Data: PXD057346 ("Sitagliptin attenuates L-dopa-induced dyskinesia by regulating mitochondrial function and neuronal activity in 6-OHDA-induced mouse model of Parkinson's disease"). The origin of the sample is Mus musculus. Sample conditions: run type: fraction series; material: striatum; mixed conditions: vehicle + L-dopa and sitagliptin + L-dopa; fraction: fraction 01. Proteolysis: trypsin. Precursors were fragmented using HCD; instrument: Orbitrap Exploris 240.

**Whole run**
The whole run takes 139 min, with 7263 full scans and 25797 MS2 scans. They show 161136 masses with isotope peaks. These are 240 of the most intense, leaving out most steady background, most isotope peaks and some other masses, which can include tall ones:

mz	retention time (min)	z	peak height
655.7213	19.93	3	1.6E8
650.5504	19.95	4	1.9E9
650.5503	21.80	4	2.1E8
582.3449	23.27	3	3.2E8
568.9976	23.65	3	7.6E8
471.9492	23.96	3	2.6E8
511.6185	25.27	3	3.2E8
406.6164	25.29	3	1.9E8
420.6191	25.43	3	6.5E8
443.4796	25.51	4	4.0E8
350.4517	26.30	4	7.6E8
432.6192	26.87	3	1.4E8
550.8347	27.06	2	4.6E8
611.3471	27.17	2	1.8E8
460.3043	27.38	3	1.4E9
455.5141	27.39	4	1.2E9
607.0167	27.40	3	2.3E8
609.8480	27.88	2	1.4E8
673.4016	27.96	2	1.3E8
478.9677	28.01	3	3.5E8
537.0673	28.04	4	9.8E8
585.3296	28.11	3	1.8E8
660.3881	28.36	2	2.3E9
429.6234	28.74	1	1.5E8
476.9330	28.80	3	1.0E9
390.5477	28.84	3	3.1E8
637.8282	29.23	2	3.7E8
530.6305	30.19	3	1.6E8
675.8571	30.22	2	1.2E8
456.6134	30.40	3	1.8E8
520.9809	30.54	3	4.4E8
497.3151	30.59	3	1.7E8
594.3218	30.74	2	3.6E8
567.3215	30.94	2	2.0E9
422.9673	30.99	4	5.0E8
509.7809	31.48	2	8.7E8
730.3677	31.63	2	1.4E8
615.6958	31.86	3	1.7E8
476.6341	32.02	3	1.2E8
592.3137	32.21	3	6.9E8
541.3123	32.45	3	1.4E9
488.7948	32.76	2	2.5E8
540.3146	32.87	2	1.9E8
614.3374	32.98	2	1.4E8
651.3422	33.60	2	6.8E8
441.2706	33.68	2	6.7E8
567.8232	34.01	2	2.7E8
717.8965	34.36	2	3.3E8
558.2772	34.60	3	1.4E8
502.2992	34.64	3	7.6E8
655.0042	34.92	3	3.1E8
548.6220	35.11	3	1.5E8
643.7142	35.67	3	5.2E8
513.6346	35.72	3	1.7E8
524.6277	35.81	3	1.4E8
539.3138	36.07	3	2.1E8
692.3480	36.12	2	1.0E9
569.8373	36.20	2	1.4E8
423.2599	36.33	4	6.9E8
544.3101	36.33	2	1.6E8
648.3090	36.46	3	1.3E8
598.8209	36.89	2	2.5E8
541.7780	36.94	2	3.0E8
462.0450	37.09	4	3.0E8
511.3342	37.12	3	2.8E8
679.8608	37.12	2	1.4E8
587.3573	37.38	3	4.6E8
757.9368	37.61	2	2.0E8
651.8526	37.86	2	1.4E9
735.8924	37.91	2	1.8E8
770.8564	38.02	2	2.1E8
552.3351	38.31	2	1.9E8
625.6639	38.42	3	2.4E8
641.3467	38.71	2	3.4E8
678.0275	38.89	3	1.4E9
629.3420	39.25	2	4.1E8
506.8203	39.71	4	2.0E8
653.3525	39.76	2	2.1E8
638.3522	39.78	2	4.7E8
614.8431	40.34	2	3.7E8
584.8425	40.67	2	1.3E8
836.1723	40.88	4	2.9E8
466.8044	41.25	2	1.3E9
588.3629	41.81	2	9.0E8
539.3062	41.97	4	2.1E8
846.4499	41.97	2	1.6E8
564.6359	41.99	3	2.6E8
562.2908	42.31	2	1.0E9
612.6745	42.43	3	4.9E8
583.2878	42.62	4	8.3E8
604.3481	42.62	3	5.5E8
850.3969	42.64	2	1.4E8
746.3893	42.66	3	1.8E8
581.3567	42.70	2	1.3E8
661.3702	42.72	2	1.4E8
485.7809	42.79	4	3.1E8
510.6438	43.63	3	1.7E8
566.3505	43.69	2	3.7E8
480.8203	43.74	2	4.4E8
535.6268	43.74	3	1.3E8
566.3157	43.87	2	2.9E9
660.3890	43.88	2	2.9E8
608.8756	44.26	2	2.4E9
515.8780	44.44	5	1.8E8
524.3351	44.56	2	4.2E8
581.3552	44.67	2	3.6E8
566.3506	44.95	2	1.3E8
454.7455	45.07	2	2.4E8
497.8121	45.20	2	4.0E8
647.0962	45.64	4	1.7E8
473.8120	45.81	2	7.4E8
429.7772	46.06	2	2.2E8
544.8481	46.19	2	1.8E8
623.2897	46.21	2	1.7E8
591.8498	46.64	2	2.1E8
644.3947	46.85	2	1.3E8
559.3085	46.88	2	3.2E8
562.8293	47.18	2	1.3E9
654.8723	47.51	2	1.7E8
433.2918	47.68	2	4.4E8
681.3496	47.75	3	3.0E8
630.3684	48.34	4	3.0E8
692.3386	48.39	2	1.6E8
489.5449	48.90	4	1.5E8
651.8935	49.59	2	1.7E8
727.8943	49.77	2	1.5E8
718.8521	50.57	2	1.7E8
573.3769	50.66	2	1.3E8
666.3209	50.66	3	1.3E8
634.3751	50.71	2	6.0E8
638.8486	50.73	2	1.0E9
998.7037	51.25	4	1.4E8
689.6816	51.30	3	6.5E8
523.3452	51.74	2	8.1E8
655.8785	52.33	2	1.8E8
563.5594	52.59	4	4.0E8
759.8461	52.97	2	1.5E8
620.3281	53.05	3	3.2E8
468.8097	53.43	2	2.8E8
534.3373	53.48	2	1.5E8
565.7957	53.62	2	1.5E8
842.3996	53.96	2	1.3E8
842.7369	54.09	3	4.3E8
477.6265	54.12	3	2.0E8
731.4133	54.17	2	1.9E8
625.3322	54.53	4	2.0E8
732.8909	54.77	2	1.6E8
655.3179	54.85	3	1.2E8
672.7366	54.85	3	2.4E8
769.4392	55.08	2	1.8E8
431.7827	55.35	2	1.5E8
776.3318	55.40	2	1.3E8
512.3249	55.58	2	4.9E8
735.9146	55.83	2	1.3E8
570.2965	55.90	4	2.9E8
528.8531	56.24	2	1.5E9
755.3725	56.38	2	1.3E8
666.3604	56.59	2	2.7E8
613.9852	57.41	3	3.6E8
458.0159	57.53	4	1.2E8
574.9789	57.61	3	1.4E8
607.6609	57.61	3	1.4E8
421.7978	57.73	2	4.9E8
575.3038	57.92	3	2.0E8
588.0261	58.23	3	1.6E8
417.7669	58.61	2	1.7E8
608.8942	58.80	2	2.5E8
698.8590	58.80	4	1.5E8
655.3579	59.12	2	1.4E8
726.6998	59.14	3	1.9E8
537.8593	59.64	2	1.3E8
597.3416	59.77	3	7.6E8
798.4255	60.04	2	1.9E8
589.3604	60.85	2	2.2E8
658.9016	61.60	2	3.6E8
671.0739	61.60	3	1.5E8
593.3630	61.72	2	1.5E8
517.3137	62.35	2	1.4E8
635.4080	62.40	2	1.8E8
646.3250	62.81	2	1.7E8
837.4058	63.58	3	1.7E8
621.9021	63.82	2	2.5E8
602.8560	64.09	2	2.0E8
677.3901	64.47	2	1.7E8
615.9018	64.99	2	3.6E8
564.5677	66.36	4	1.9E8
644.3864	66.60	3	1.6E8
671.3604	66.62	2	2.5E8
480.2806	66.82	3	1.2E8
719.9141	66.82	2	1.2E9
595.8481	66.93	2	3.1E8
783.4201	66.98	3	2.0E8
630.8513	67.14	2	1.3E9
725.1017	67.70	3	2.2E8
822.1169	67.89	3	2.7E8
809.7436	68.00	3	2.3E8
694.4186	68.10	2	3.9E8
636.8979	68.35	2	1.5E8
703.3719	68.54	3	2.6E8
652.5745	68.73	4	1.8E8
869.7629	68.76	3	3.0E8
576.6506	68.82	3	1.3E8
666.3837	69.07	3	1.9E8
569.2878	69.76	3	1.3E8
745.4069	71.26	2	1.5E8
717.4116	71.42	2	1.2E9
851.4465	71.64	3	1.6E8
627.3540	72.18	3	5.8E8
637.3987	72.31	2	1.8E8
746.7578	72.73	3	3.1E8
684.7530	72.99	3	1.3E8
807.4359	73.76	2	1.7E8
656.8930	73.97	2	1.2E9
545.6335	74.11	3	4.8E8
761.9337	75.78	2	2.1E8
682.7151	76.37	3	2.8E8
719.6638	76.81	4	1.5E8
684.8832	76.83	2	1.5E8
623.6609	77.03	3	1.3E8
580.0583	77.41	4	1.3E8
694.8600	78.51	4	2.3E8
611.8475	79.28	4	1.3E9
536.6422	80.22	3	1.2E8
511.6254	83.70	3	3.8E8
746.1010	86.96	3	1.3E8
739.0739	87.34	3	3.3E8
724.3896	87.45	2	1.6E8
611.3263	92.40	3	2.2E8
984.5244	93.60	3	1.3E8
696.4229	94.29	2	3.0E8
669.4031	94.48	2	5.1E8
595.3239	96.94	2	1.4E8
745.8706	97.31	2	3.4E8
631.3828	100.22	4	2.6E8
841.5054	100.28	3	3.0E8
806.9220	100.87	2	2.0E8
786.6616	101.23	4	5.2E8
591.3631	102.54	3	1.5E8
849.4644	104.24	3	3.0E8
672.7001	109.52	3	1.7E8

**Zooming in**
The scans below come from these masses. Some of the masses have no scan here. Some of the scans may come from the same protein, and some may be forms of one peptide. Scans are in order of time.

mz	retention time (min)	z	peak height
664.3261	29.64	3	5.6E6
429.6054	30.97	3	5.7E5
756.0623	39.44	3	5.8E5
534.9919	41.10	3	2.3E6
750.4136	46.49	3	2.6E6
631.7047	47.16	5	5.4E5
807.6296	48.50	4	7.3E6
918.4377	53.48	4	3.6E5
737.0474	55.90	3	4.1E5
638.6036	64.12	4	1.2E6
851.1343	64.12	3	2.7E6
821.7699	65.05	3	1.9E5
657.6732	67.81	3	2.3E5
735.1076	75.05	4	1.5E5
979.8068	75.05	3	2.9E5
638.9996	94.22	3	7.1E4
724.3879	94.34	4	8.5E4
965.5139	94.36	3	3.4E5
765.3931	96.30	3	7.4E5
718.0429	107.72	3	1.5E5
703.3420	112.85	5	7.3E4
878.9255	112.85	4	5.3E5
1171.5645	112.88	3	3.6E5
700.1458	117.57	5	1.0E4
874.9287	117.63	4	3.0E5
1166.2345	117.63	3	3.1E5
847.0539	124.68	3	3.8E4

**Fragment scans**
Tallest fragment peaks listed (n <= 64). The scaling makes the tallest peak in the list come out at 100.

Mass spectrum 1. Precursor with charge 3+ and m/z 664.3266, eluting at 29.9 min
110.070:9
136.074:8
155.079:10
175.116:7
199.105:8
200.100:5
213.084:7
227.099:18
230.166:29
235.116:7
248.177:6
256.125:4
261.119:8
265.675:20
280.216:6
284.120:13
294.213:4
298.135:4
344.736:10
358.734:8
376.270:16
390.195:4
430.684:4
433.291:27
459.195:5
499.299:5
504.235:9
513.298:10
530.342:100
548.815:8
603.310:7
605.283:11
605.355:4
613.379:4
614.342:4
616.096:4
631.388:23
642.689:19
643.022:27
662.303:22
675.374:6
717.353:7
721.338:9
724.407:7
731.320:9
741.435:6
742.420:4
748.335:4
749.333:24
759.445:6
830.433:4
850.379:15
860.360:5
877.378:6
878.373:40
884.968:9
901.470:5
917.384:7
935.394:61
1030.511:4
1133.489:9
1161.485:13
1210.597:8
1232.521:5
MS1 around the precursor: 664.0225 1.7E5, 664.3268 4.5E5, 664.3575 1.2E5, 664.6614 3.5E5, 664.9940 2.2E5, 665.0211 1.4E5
Ion assignments: 376.270 y1; 433.291 y2; 530.342 y3; 265.675 y3^2; 631.388 y4; 759.445 y5; 390.195 b1; 504.235 b2; 605.283 b3; 662.303 b4; 749.333 b5; 878.373 b6; 935.394 b7; 1161.485 b9; 1232.521 b10; 613.379 y4-18; 741.435 y5-18; 742.420 y5-17; 731.320 b5-18; 860.360 b6-18; 917.384 b7-18; 721.338 a5; 850.379 a6; 1133.489 a9; 155.079 internal GP; 199.105 internal TP; 200.100 internal AQ; 227.099 internal PE; 256.125 internal TPG; 284.120 internal EGP; 298.135 internal PEA; 230.166 intact tag
Candidates, best first:
#1 (+229.16)-C(+57.02)NTGSEGPEAQTPGK(+229.16) (0.99)
Likely co-fragmented peptide: (+229.16)-K(+229.16)EPM(+15.99)EALNTAQGAR, charge 3, m/z 664.02; its peaks: 175.116 y1; 603.310 y6; 717.353 y7; 830.433 y8; 901.470 y9; 1030.511 y10

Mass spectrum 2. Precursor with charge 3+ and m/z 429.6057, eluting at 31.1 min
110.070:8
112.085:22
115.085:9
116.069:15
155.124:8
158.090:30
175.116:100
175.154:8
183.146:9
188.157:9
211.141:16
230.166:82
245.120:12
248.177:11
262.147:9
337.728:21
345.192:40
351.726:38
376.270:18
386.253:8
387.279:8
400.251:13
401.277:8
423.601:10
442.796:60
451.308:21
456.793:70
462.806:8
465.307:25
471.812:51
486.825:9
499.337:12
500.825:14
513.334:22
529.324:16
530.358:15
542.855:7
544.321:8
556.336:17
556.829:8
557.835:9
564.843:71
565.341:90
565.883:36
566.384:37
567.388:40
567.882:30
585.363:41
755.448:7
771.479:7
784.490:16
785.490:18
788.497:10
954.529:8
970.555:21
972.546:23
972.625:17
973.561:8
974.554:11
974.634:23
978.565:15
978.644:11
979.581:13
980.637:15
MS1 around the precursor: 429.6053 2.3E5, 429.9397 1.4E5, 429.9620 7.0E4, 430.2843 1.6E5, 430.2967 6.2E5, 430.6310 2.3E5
Ion assignments: 175.116 y1; 262.147 y2; 585.363 y5; 471.812 y6^2; 345.192 b1; 351.726 b2^2; 400.251 b3^2; 456.793 b4^2; 513.334 b5^2; 158.090 y1-17; 245.120 y2-17; 462.806 y6-18^2; 423.601 parent-18^3; 112.085 imm R-17; 230.166 intact tag
Candidates, best first:
#1 (+229.16)-DK(+229.16)PLISR (0.99)

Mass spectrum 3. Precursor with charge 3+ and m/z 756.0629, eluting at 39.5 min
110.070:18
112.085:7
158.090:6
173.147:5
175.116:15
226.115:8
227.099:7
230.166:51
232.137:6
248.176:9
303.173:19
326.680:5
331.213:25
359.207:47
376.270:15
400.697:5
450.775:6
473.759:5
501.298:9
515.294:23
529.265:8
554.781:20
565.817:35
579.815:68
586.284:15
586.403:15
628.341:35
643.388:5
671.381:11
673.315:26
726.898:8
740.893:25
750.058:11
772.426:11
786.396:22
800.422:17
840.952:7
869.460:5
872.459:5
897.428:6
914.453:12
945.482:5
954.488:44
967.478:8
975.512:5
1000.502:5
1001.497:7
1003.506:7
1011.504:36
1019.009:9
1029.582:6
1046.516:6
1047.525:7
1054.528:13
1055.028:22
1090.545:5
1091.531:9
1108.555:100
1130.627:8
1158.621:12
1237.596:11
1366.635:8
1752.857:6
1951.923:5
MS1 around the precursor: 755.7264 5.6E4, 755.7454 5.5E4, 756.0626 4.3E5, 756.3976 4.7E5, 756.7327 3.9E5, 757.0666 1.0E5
Ion assignments: 175.116 y1; 232.137 y2; 303.173 y3; 529.265 y5; 586.284 y6; 673.315 y7; 786.396 y8; 914.453 y9; 1011.504 y10; 1108.555 y11; 554.781 y11^2; 1237.596 y12; 1366.635 y13; 954.488 y16^2; 359.207 b1; 450.775 b4^2; 1029.582 b5; 515.294 b5^2; 1158.621 b6; 579.815 b6^2; 628.341 b7^2; 740.893 b9^2; 840.952 b11^2; 869.460 b12^2; 158.090 y1-17; 897.428 y9-17; 1090.545 y11-18; 1091.531 y11-17; 945.482 y16-18^2; 331.213 a1; 1130.627 a6; 750.058 parent-18^3; 226.115 internal PQ; 227.099 internal EP; 671.381 internal PSK(+229.16)E; 800.422 internal PSK(+229.16)EE; 112.085 imm R-17; 230.166 intact tag
Candidates, best first:
#1 (+229.16)-EPSK(+229.16)EEPPQLSGPEAGR (0.99)

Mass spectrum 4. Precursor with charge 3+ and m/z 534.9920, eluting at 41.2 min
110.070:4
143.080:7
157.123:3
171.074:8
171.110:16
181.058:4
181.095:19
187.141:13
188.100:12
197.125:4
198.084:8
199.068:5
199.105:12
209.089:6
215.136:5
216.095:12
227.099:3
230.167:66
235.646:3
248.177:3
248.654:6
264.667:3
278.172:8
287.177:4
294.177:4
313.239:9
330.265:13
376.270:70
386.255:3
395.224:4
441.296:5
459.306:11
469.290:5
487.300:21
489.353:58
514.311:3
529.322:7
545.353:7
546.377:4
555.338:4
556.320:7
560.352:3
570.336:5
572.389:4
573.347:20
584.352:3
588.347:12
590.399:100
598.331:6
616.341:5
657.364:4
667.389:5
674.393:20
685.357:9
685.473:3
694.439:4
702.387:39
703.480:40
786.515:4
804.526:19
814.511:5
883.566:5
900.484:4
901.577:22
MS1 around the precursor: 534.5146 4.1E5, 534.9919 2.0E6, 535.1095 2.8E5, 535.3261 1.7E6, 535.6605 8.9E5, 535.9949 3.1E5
Ion assignments: 376.270 y1; 489.353 y2; 590.399 y3; 703.480 y4; 804.526 y5; 901.577 y6; 694.439 y8^2; 216.095 b2; 573.347 b3; 287.177 b3^2; 702.387 b4; 900.484 b6; 572.389 y3-18; 685.473 y4-18; 786.515 y5-18; 883.566 y6-18; 198.084 b2-18; 199.068 b2-17; 555.338 b3-18; 556.320 b3-17; 278.172 b3-18^2; 685.357 b4-17; 188.100 a2; 545.353 a3; 674.393 a4; 171.110 internal PT-28; 181.095 internal PT-18; 187.141 internal TL-28; 197.125 internal TL-18; 199.105 internal PT; 209.089 internal EP-18; 215.136 internal TL; 227.099 internal EP; 441.296 internal TK(+229.16)-18; 459.306 internal TK(+229.16); 469.290 internal K(+229.16)E-18; 487.300 internal K(+229.16)E; 570.336 internal TK(+229.16)E-18; 584.352 internal K(+229.16)EP; 588.347 internal TK(+229.16)E; 230.167 intact tag
Candidates, best first:
#1 NTK(+229.16)EPTLTLK(+229.16) (0.99)

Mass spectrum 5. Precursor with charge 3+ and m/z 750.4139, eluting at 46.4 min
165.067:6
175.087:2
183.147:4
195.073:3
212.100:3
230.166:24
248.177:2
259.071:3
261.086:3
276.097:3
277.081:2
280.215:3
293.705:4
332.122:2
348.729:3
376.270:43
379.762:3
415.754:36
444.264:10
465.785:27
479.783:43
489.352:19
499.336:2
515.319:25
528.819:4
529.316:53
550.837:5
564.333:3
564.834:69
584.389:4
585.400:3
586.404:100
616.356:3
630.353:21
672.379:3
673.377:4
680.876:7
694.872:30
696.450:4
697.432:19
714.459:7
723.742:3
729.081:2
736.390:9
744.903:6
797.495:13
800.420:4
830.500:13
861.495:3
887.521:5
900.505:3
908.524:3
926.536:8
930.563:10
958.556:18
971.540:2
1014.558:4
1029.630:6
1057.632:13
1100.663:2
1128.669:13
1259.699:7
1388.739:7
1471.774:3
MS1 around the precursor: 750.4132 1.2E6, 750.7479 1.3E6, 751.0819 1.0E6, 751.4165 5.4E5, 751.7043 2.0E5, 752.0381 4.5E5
Ion assignments: 376.270 y1; 489.352 y2; 586.404 y3; 293.705 y3^2; 714.459 y4; 861.495 y5; 830.500 b3; 415.754 b3^2; 887.521 b4; 444.264 b4^2; 958.556 b5; 479.783 b5^2; 1057.632 b6; 529.316 b6^2; 1128.669 b7; 564.834 b7^2; 1259.699 b8; 630.353 b8^2; 1388.739 b9; 694.872 b9^2; 696.450 y4-18; 697.432 y4-17; 797.495 y5-64; 926.536 y6-64; 1471.774 b10-64; 930.563 a5; 1029.630 a6; 1100.663 a7; 729.081 parent-64^3; 259.071 internal EM(+15.99)-18; 261.086 internal ME; 276.097 internal M(+15.99)Q; 277.081 internal EM(+15.99); 332.122 internal AME; 230.166 intact tag
Candidates, best first:
#1 (+229.16)-K(+229.16)QDGAVAMEM(+15.99)QPLK(+229.16) (0.99)

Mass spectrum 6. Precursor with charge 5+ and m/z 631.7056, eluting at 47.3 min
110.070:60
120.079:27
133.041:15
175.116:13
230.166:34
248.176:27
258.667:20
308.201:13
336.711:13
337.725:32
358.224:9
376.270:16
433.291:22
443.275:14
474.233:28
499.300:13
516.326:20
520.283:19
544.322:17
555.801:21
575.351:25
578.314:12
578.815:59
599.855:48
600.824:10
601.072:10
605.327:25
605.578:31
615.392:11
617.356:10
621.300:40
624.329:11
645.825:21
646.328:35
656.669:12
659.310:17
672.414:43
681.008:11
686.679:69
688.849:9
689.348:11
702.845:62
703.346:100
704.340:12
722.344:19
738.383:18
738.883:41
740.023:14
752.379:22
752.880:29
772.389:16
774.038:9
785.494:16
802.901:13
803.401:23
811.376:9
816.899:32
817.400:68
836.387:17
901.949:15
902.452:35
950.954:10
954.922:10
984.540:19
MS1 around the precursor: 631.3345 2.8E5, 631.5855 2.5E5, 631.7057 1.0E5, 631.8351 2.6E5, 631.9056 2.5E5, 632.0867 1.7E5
Ion assignments: 175.116 y1; 337.725 y4^2; 520.283 y7^2; 555.801 y8^2; 624.329 y9^2; 688.849 y10^2; 686.679 y16^3; 740.023 y17^3; 474.233 b2; 621.300 b3; 722.344 b4; 836.387 b5; 704.340 b4-18; 110.070 imm H; 120.079 imm F; 133.041 imm C(cam); 230.166 intact tag; 689.348 y10^2 13C
Candidates, best first:
#1 (+229.16)-DEFTNTC(+57.02)PADREIEHAYSDAAK(+229.16)R (0.99)

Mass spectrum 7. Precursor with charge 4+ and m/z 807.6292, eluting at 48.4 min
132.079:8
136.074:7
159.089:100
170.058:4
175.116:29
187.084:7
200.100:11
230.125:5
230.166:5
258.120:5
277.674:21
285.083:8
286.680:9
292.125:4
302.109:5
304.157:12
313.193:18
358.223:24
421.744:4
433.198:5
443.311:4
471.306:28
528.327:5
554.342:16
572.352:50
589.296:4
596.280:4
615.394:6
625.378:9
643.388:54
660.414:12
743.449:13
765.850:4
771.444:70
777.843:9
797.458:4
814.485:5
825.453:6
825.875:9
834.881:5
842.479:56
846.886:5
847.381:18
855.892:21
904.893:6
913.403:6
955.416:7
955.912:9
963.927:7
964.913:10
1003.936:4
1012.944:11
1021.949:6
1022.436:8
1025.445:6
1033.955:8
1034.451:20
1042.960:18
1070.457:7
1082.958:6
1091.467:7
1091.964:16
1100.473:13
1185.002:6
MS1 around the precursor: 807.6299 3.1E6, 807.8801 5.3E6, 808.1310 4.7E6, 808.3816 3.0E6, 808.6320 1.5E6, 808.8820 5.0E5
Ion assignments: 175.116 y1; 304.157 y2; 433.198 y3; 589.296 y4; 596.280 y9^2; 855.892 y13^2; 913.403 y14^2; 963.927 y15^2; 1042.960 y17^2; 1100.473 y18^2; 358.223 b1; 471.306 b2; 572.352 b3; 643.388 b4; 771.444 b5; 842.479 b6; 765.850 y12-17^2; 846.886 y13-18^2; 847.381 y13-17^2; 904.893 y14-17^2; 955.416 y15-17^2; 1033.955 y17-18^2; 1034.451 y17-17^2; 1091.467 y18-18^2; 1091.964 y18-17^2; 1185.002 y19-17^2; 554.342 b3-18; 625.378 b4-18; 825.453 b6-17; 443.311 a2; 615.394 a4; 743.449 a5; 814.485 a6; 200.100 internal AQ; 230.125 internal AW-28; 258.120 internal AW; 292.125 internal YQ; 302.109 internal WD; 136.074 imm Y; 159.089 imm W; 230.166 intact tag; 955.912 y15-17^2 13C
Candidates, best first:
#1 (+229.16)-QITAQAWDGTTDYQVEETSREREER (0.99)

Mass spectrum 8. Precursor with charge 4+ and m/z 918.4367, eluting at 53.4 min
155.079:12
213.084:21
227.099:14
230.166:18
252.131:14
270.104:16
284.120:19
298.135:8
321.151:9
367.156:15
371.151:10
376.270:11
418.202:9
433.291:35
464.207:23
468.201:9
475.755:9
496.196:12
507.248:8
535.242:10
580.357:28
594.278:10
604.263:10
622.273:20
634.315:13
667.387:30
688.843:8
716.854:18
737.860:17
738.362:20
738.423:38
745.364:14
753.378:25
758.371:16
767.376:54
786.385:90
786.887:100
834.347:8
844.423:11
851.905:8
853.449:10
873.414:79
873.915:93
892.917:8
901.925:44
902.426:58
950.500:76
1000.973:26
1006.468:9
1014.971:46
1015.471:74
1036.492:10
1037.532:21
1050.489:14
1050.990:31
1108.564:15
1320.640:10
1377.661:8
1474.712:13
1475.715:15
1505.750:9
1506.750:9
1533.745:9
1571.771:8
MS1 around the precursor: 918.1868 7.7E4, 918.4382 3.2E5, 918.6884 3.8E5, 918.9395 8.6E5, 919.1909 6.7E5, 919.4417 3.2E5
Ion assignments: 376.270 y1; 433.291 y2; 580.357 y3; 667.387 y4; 738.423 y5; 853.449 y6; 950.500 y7; 475.755 y7^2; 1037.532 y8; 1108.564 y9; 1320.640 y11; 1377.661 y12; 1474.712 y13; 737.860 y13^2; 1571.771 y14; 786.385 y14^2; 634.315 b4; 716.854 b13^2; 1533.745 b14; 767.376 b14^2; 873.414 b16^2; 901.925 b17^2; 1014.971 b19^2; 1050.489 b20^2; 844.423 b6-17; 758.371 b14-18^2; 892.917 b17-18^2; 1006.468 b19-17^2; 1505.750 a14; 155.079 internal PG; 213.084 internal PD; 227.099 internal PE; 252.131 internal PPG; 270.104 internal PDG; 284.120 internal GPE; 298.135 internal PEA; 367.156 internal PDGP; 371.151 internal GTPD; 464.207 internal PPGPD; 468.201 internal PDASP; 496.196 internal PDGPE; 535.242 internal PPGPDA; 230.166 intact tag; 738.362 y13^2 13C; 786.887 y14^2 13C; 873.915 b16^2 13C; 902.426 b17^2 13C; 1015.471 b19^2 13C; 1050.990 b20^2 13C; 1475.715 y13 13C; 1506.750 a14 13C
Candidates, best first:
#1 (+229.16)-SSTEARPGTSTAGTPDGPEAPPGPDASPDASFGK(+229.16) (0.99)

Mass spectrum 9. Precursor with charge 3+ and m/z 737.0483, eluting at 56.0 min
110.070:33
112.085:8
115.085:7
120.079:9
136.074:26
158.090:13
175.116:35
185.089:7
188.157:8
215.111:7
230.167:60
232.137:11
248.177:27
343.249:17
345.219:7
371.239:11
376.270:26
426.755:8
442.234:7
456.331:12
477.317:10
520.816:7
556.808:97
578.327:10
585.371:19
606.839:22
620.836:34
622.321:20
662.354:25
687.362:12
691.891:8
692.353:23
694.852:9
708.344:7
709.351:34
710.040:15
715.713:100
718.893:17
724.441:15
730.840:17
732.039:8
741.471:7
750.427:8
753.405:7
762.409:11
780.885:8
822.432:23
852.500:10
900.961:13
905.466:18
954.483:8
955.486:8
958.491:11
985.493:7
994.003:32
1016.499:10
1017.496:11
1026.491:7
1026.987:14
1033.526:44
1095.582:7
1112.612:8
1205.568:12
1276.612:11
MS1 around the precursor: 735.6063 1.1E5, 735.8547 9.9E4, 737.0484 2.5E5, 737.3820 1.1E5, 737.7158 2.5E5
Ion assignments: 175.116 y1; 232.137 y2; 345.219 y3; 622.321 y5; 709.351 y6; 822.432 y7; 343.249 b1; 456.331 b2; 585.371 b3; 741.471 b4; 371.239 b4^2; 1112.612 b8; 556.808 b8^2; 620.836 b9^2; 158.090 y1-17; 215.111 y2-17; 442.234 y4-17; 905.466 y8-64; 1033.526 y9-64; 1205.568 y11-64; 1276.612 y12-64; 724.441 b4-17; 852.500 b5-17; 426.755 b5-17^2; 1095.582 b8-17; 715.713 parent-64^3; 112.085 imm R-17; 136.074 imm Y; 230.167 intact tag
Candidates, best first:
#1 (+229.16)-LLERQAGDQM(+15.99)LSYNLGR (0.99)

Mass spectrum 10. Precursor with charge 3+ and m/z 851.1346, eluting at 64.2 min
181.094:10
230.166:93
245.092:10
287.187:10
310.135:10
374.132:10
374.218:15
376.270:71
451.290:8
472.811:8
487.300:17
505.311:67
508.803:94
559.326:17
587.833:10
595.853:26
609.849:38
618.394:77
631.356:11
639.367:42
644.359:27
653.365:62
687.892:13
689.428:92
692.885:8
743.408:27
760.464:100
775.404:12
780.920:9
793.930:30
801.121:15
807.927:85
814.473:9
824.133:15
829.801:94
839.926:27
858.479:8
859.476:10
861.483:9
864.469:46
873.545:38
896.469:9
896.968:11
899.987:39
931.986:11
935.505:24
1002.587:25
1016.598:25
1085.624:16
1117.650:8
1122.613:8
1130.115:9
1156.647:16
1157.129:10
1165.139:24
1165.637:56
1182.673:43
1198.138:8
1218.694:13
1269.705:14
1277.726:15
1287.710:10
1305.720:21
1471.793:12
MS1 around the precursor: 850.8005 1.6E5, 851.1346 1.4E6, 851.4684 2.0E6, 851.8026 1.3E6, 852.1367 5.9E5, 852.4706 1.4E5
Ion assignments: 376.270 y1; 505.311 y2; 618.394 y3; 689.428 y4; 760.464 y5; 873.545 y6; 1002.587 y7; 287.187 b1; 374.218 b2; 487.300 b3; 451.290 b5^2; 1016.598 b6; 508.803 b6^2; 1117.650 b7; 559.326 b7^2; 1218.694 b8; 609.849 b8^2; 1305.720 b9; 653.365 b9^2; 775.404 b11^2; 839.926 b12^2; 896.469 b13^2; 931.986 b14^2; 1085.624 y8-64; 1182.673 y9-64; 1269.705 y10-64; 1471.793 y12-64; 1287.710 b9-18; 644.359 b9-18^2; 692.885 b10-18^2; 1277.726 a9; 829.801 parent-64^3; 245.092 internal PM(+15.99); 374.132 internal PM(+15.99)E; 631.356 internal GK(+229.16)DT; 230.166 intact tag; 896.968 b13^2 13C
Candidates, best first:
#1 (+229.16)-GSLGK(+229.16)DTTSPM(+15.99)ELAALEK(+229.16) (0.99)

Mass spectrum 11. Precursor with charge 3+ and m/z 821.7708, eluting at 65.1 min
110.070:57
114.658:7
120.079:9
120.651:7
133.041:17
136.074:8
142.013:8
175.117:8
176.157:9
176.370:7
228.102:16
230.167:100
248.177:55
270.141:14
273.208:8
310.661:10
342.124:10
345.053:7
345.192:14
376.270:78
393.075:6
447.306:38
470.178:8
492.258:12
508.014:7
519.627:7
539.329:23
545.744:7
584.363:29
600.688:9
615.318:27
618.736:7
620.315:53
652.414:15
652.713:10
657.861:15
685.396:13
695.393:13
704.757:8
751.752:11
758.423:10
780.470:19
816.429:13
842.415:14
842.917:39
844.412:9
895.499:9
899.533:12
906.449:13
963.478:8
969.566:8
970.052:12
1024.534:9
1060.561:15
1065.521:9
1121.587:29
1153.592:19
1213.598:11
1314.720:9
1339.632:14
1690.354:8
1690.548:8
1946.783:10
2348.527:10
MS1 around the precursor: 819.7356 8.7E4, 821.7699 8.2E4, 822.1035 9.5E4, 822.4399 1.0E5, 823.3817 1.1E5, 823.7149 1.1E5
Ion assignments: 376.270 y1; 539.329 y2; 652.414 y3; 780.470 y4; 895.499 y5; 1024.534 y6; 1121.587 y7; 345.192 b1; 492.258 b2; 620.315 b3; 816.429 b5; 615.318 b8^2; 842.415 b12^2; 906.449 b13^2; 342.124 internal PED; 470.178 internal PEDQ; 120.079 imm F; 136.074 imm Y; 230.167 intact tag
Candidates, best first:
#1 (+229.16)-DFQPVREQIPEDQLYK(+229.16) (0.99)

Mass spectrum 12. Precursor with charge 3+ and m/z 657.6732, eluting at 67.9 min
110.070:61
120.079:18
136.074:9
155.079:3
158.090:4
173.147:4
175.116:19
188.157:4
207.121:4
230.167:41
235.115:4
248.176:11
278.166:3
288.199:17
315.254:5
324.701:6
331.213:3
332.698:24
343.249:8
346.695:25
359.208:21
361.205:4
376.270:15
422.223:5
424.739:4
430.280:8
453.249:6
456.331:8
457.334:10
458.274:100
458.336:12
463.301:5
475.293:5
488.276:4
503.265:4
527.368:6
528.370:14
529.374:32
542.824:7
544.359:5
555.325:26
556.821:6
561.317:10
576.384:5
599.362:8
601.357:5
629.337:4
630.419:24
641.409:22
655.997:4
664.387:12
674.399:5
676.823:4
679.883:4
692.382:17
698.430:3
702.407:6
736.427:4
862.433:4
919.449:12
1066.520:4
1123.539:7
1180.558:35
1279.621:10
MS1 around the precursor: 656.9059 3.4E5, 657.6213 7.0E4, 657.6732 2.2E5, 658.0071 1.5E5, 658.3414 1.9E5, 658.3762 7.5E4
Ion assignments: 175.116 y1; 288.199 y2; 488.276 y4; 601.357 y5; 702.407 y6; 862.433 y7; 919.449 y8; 1066.520 y9; 1123.539 y10; 1180.558 y11; 1279.621 y12; 359.208 b1; 458.274 b2; 555.325 b3; 692.382 b4; 346.695 b4^2; 424.739 b6^2; 453.249 b7^2; 158.090 y1-17; 676.823 b11-18^2; 331.213 a1; 430.280 a2; 664.387 a4; 207.121 internal PH-28; 235.115 internal PH; 110.070 imm H; 120.079 imm F; 230.167 intact tag
Candidates, best first:
#1 (+229.16)-EVPHVGGFGC(+57.02)TLAELR (0.99)

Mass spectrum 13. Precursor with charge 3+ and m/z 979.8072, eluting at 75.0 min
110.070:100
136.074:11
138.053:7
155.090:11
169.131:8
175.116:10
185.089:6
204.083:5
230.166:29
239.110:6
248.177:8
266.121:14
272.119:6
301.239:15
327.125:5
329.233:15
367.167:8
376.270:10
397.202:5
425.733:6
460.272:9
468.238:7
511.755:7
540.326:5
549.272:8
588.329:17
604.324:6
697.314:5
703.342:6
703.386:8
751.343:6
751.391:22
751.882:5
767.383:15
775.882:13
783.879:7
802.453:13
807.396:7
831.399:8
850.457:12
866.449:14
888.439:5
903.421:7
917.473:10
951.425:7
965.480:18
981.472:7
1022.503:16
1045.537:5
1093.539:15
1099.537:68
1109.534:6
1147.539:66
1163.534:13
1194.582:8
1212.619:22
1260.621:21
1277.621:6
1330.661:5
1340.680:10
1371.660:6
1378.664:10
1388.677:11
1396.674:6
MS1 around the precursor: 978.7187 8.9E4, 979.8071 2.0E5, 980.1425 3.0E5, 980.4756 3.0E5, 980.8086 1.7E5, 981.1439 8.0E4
Ion assignments: 175.116 y1; 549.272 y4; 751.343 y6; 951.425 y8; 1147.539 y10; 1260.621 y11; 1388.677 y12; 329.233 b1; 460.272 b2; 588.329 b3; 751.391 b4; 850.457 b5; 965.480 b6; 1022.503 b7; 1093.539 b8; 1194.582 b9; 1396.674 b11; 1371.660 y12-17; 1277.621 b10-18; 1378.664 b11-18; 301.239 a1; 272.119 internal VN(+0.98)G; 397.202 internal PVAE; 468.238 internal PVAEA; 110.070 imm H; 136.074 imm Y; 230.166 intact tag
Candidates, best first:
#1 (+229.16)-VMQYVN(+0.98)GATTTH(+15.99)QLPVAEAMLTC(+57.02)R (0.99)

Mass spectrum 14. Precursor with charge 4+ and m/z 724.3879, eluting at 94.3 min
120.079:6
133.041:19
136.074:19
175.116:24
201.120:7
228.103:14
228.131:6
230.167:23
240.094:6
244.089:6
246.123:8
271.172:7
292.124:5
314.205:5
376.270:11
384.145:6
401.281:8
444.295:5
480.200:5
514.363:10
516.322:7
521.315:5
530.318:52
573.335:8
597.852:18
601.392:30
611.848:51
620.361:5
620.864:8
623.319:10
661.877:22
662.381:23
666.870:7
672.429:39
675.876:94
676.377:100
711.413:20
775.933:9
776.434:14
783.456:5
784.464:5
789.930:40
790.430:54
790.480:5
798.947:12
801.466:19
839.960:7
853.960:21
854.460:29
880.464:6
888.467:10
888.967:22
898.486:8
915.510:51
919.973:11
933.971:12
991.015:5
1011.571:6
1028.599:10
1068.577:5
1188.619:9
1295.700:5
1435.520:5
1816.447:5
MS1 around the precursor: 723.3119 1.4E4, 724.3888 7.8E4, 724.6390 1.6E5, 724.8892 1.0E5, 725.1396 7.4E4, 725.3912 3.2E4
Ion assignments: 175.116 y1; 401.281 y3; 514.363 y4; 601.392 y5; 672.429 y6; 801.466 y7; 915.510 y8; 1028.599 y9; 1188.619 y10; 444.295 b2; 573.335 b3; 530.318 b5^2; 611.848 b6^2; 675.876 b7^2; 789.930 b9^2; 853.960 b10^2; 933.971 b11^2; 271.172 y2-17; 783.456 y7-18; 898.486 y8-17; 1011.571 y9-17; 521.315 b5-18^2; 666.870 b7-18^2; 201.120 internal SI; 228.131 internal QV; 244.089 internal NE; 292.124 internal YQ; 314.205 internal SII; 133.041 imm C(cam); 136.074 imm Y; 230.167 intact tag; 676.377 b7^2 13C; 790.430 b9^2 13C; 854.460 b10^2 13C
Candidates, best first:
#1 (+229.16)-LTEEK(+229.16)YQVEQC(+57.02)INEASIIIR (0.99)

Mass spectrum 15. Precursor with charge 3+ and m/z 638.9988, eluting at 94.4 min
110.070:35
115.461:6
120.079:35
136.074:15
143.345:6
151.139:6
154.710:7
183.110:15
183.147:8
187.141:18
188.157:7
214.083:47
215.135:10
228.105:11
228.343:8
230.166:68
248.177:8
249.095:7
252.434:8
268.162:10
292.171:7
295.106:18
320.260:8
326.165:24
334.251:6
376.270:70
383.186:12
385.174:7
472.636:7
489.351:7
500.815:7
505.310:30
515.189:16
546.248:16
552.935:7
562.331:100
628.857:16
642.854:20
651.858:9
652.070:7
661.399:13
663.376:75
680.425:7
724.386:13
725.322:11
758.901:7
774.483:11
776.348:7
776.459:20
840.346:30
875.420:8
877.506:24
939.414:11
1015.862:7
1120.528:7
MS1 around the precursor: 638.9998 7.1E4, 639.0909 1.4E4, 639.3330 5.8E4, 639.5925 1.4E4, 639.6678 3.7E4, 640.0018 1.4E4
Ion assignments: 376.270 y1; 505.310 y2; 562.331 y3; 663.376 y4; 776.459 y5; 877.506 y6; 295.106 b2; 515.189 b4; 725.322 b6; 840.346 b7; 939.414 b8; 776.348 b7-64; 875.420 b8-64; 187.141 internal TL-28; 215.135 internal TL; 268.162 internal GPL; 326.165 internal PLD; 383.186 internal GPLD; 120.079 imm F; 136.074 imm Y; 230.166 intact tag
Candidates, best first:
#1 FM(+15.99)YGPLDVVTLTGEK(+229.16) (0.99)

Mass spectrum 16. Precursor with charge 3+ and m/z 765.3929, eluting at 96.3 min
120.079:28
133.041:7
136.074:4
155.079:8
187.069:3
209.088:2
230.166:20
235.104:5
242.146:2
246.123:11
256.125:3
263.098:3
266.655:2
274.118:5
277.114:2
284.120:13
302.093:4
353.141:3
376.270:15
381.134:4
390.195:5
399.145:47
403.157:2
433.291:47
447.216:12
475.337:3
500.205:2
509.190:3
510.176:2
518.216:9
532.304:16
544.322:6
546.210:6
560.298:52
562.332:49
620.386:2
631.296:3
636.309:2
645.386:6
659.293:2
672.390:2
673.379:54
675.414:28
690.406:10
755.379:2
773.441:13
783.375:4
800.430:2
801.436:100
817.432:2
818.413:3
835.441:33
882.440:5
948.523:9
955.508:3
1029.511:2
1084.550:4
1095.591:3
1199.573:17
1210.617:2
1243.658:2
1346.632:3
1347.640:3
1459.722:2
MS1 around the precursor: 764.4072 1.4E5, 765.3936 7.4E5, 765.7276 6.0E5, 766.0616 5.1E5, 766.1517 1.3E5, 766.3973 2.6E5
Ion assignments: 376.270 y1; 433.291 y2; 562.332 y3; 675.414 y4; 835.441 y5; 948.523 y6; 1095.591 y7; 1210.617 y8; 390.195 b1; 447.216 b2; 560.298 b3; 673.379 b4; 801.436 b5; 955.508 b7; 1084.550 b8; 1199.573 b9; 1346.632 b10; 1459.722 b11; 544.322 y3-18; 817.432 y5-18; 818.413 y5-17; 532.304 a3; 645.386 a4; 773.441 a5; 155.079 internal PG; 187.069 internal GE; 235.104 internal DF-28; 242.146 internal IQ; 246.123 internal LC(+57.02)-28; 263.098 internal DF; 274.118 internal LC(+57.02); 284.120 internal PGE; 302.093 internal GED; 399.145 internal PGED; 403.157 internal C(+57.02)LE; 546.210 internal PGEDF; 659.293 internal PGEDFL; 120.079 imm F; 133.041 imm C(cam); 230.166 intact tag; 1347.640 b10 13C
Candidates, best first:
#1 (+229.16)-C(+57.02)GIIQPGEDFLC(+57.02)LEGK(+229.16) (0.99)

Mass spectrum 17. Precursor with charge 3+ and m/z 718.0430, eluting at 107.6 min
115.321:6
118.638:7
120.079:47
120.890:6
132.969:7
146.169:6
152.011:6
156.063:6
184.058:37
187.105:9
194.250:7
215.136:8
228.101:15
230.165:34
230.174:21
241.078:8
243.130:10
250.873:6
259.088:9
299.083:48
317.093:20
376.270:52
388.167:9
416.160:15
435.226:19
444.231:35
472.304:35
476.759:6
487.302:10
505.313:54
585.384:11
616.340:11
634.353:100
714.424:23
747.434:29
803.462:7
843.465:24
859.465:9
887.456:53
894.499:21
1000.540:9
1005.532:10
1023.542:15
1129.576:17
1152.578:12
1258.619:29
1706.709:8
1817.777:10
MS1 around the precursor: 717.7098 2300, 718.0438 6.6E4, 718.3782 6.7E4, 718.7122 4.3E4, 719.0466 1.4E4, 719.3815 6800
Ion assignments: 376.270 y1; 505.313 y2; 634.353 y3; 747.434 y4; 894.499 y5; 1023.542 y6; 1152.578 y7; 887.456 b5; 444.231 b5^2; 1000.540 b6; 1129.576 b7; 1258.619 b8; 487.302 y2-18; 616.340 y3-18; 1005.532 y6-18; 435.226 b5-18^2; 859.465 a5; 215.136 internal IE-28; 241.078 internal EE-18; 243.130 internal IE; 259.088 internal EE; 120.079 imm F; 230.165 intact tag
Candidates, best first:
#1 (+229.16)-TDVNK(+100.02)IEEFLEEK(+229.16) (0.90)

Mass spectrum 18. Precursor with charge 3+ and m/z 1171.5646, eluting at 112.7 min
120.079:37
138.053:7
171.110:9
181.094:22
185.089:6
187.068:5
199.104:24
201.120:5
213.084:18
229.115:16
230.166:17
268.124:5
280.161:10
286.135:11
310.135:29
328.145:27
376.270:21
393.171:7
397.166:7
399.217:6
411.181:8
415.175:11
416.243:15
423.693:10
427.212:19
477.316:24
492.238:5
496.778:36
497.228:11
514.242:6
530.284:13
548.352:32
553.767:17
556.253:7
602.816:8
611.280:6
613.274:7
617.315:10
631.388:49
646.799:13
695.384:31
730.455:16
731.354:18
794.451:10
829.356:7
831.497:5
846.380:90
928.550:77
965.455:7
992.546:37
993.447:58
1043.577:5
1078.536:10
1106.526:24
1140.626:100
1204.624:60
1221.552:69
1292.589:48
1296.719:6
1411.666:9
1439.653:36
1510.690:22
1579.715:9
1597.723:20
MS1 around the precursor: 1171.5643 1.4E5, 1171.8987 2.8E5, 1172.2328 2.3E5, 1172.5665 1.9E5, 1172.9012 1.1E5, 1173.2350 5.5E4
Ion assignments: 376.270 y1; 477.316 y2; 548.352 y3; 695.384 y4; 794.451 y5; 992.546 y7; 496.778 y7^2; 1204.624 y9; 602.816 y9^2; 416.243 b1; 530.284 b2; 617.315 b3; 731.354 b4; 846.380 b5; 993.447 b6; 1106.526 b7; 1221.552 b8; 1292.589 b9; 1439.653 b10; 1510.690 b11; 1597.723 b12; 631.388 y4-64; 730.455 y5-64; 831.497 y6-64; 928.550 y7-64; 1043.577 y8-64; 1140.626 y9-64; 1296.719 y11-64; 829.356 b5-17; 1579.715 b12-18; 965.455 a6; 1078.536 a7; 1411.666 a10; 171.110 internal PT-28; 181.094 internal PT-18; 185.089 internal SP; 187.068 internal DA; 199.104 internal PT; 201.120 internal TV; 213.084 internal PD; 229.115 internal ID; 268.124 internal SPT-18; 286.135 internal SPT; 310.135 internal PDP; 328.145 internal PTE; 411.181 internal PDPT; 415.175 internal SPTE; 427.212 internal PTEV; 556.253 internal PTEVE; 613.274 internal PTEVEG; 120.079 imm F; 230.166 intact tag
Candidates, best first:
#1 (+229.16)-WNSNDFIDAFASPTEVEGVPDPTVM(+15.99)ATK(+229.16) (0.99)

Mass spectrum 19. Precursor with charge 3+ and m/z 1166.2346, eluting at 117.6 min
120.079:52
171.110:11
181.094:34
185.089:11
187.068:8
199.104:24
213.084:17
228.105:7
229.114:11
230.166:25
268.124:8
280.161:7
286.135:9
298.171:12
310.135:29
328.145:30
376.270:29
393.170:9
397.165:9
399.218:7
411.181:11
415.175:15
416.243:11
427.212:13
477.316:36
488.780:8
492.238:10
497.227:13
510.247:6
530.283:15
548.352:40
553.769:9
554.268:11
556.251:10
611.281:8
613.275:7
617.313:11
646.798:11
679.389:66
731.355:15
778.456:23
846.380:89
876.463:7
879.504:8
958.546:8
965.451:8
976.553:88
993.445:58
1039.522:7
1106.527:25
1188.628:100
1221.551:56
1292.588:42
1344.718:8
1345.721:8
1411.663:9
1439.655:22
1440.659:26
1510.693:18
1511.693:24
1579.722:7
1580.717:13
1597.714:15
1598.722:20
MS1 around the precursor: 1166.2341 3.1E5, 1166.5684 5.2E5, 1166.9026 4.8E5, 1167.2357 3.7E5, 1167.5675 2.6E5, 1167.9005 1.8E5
Against scan 18, the neutral mass is about 15.99 Da lighter. Shared peaks include that scan's b8, b9, b10, b11, b12, y1, y2 and y3. Moved by the same mass, divided by the ion's charge: scan 18's y4 to 679.389, y5 to 778.456, y7 to 976.553, y7^2 to 488.780, y9 to 1188.628.
Ion assignments: 376.270 y1; 477.316 y2; 548.352 y3; 679.389 y4; 778.456 y5; 879.504 y6; 976.553 y7; 488.780 y7^2; 1188.628 y9; 1344.718 y11; 416.243 b1; 530.283 b2; 617.313 b3; 731.355 b4; 846.380 b5; 993.445 b6; 1106.527 b7; 1221.551 b8; 1292.588 b9; 1439.655 b10; 1510.693 b11; 1597.714 b12; 958.546 y7-18; 1579.722 b12-18; 965.451 a6; 1411.663 a10; 171.110 internal PT-28; 181.094 internal PT-18; 185.089 internal SP; 187.068 internal DA; 199.104 internal PT; 213.084 internal PD; 229.114 internal ID; 268.124 internal SPT-18; 280.161 internal PTV-18; 286.135 internal SPT; 298.171 internal PTV; 310.135 internal PDP; 328.145 internal PTE; 411.181 internal PDPT; 415.175 internal SPTE; 427.212 internal PTEV; 510.247 internal PDPTV; 556.251 internal PTEVE; 613.275 internal PTEVEG; 120.079 imm F; 230.166 intact tag; 1345.721 y11 13C; 1440.659 b10 13C; 1511.693 b11 13C; 1580.717 b12-18 13C; 1598.722 b12 13C
Candidates, best first:
#1 (+229.16)-WNSNDFIDAFASPTEVEGVPDPTVMATK(+229.16) (0.99)

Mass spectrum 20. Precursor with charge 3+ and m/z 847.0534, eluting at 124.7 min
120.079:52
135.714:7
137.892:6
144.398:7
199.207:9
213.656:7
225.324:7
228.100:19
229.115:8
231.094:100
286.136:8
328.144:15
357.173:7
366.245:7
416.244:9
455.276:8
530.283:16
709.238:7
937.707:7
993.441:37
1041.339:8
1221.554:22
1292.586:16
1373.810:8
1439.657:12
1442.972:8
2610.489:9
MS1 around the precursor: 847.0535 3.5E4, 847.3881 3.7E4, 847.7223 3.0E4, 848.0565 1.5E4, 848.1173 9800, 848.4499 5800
Against scan 19, the neutral mass is about 957.54 Da lighter. The peaks in common include scan 19's b1, b2, b6, b8, b9 and b10.
Ion assignments: 231.094 y2; 416.244 b1; 530.283 b2; 993.441 b6; 1221.554 b8; 1292.586 b9; 1439.657 b10; 229.115 internal ID; 286.136 internal SPT; 328.144 internal PTE; 357.173 internal ASPT; 120.079 imm F
Candidates, best first:
#1 (+229.16)-WNSNDFIDAFASPTEVEGVPD (0.90)

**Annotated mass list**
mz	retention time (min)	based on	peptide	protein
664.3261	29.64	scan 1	(+229.16)-C(+57.02)NTGSEGPEAQTPGK(+229.16)	Pitpnm1
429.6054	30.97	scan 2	(+229.16)-DK(+229.16)PLISR	Atp2b3
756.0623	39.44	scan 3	(+229.16)-EPSK(+229.16)EEPPQLSGPEAGR	Prrc2a
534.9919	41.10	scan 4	NTK(+229.16)EPTLTLK(+229.16)	Strbp
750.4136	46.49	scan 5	(+229.16)-K(+229.16)QDGAVAMEM(+15.99)QPLK(+229.16)	Atp2b3
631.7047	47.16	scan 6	(+229.16)-DEFTNTC(+57.02)PADREIEHAYSDAAK(+229.16)R	Clic6
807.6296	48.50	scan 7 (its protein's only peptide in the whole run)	(+229.16)-QITAQAWDGTTDYQVEETSREREER	Htatsf1 (rests on one peptide)
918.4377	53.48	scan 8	(+229.16)-SSTEARPGTSTAGTPDGPEAPPGPDASPDASFGK(+229.16)	Pitpnm1
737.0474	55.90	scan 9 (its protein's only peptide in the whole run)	(+229.16)-LLERQAGDQM(+15.99)LSYNLGR	Hecw2 (rests on one peptide)
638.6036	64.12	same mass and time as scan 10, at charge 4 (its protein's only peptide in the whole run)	(+229.16)-GSLGK(+229.16)DTTSPM(+15.99)ELAALEK(+229.16)	Pacs1 (rests on one peptide)
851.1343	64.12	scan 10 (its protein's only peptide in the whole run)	(+229.16)-GSLGK(+229.16)DTTSPM(+15.99)ELAALEK(+229.16)	Pacs1 (rests on one peptide)
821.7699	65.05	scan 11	(+229.16)-DFQPVREQIPEDQLYK(+229.16)	Atp2b3
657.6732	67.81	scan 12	(+229.16)-EVPHVGGFGC(+57.02)TLAELR	Atp2b3
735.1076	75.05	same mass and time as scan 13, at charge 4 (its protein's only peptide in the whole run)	(+229.16)-VMQYVN(+0.98)GATTTH(+15.99)QLPVAEAMLTC(+57.02)R	Pacs1 (rests on one peptide)
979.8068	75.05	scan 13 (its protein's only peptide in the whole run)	(+229.16)-VMQYVN(+0.98)GATTTH(+15.99)QLPVAEAMLTC(+57.02)R	Pacs1 (rests on one peptide)
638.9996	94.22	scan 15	FM(+15.99)YGPLDVVTLTGEK(+229.16)	Pitpnm1
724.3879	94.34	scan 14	(+229.16)-LTEEK(+229.16)YQVEQC(+57.02)INEASIIIR	Strbp
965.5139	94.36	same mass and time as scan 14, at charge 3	(+229.16)-LTEEK(+229.16)YQVEQC(+57.02)INEASIIIR	Strbp
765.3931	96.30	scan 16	(+229.16)-C(+57.02)GIIQPGEDFLC(+57.02)LEGK(+229.16)	Atp2b3
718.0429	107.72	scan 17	(+229.16)-TDVNK(+100.02)IEEFLEEK(+229.16)	Clic6
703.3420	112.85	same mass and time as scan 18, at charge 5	(+229.16)-WNSNDFIDAFASPTEVEGVPDPTVM(+15.99)ATK(+229.16)	Pitpnm1
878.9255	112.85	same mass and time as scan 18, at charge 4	(+229.16)-WNSNDFIDAFASPTEVEGVPDPTVM(+15.99)ATK(+229.16)	Pitpnm1
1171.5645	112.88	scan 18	(+229.16)-WNSNDFIDAFASPTEVEGVPDPTVM(+15.99)ATK(+229.16)	Pitpnm1
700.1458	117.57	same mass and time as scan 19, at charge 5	(+229.16)-WNSNDFIDAFASPTEVEGVPDPTVMATK(+229.16)	Pitpnm1
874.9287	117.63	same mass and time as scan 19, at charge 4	(+229.16)-WNSNDFIDAFASPTEVEGVPDPTVMATK(+229.16)	Pitpnm1
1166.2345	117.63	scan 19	(+229.16)-WNSNDFIDAFASPTEVEGVPDPTVMATK(+229.16)	Pitpnm1
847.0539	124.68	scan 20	(+229.16)-WNSNDFIDAFASPTEVEGVPD	Pitpnm1

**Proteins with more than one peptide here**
- Scans 1, 8, 15, 18, 19 and 20: 5 peptides of Membrane-associated phosphatidylinositol transfer protein 1 (Pitpnm1, O35954). These scans cover residues 259-307, 371-398 and 938-952 of its 1243 residues.
- Scans 2, 5, 11, 12 and 16: 5 peptides of Calcium-transporting ATPase (Atp2b3, Q0VF55). These scans cover residues 20-35, 322-335, 557-572, 719-734 and 917-923 of its 1220 residues.
- Scans 4 and 14: 2 peptides of Spermatid perinuclear RNA-binding protein (Strbp, Q91WM1). These scans cover residues 132-161 of its 672 residues.
- Scans 6 and 17: 2 peptides of Chloride intracellular channel protein 6 (Clic6, Q8BHB9). These scans cover residues 430-442 and 572-594 of its 596 residues.
- Scans 10 and 13: 2 peptides of Phosphofurin acidic cluster sorting protein 1 (Pacs1, Q8K212). These scans cover residues 420-437 and 708-731 of its 961 residues.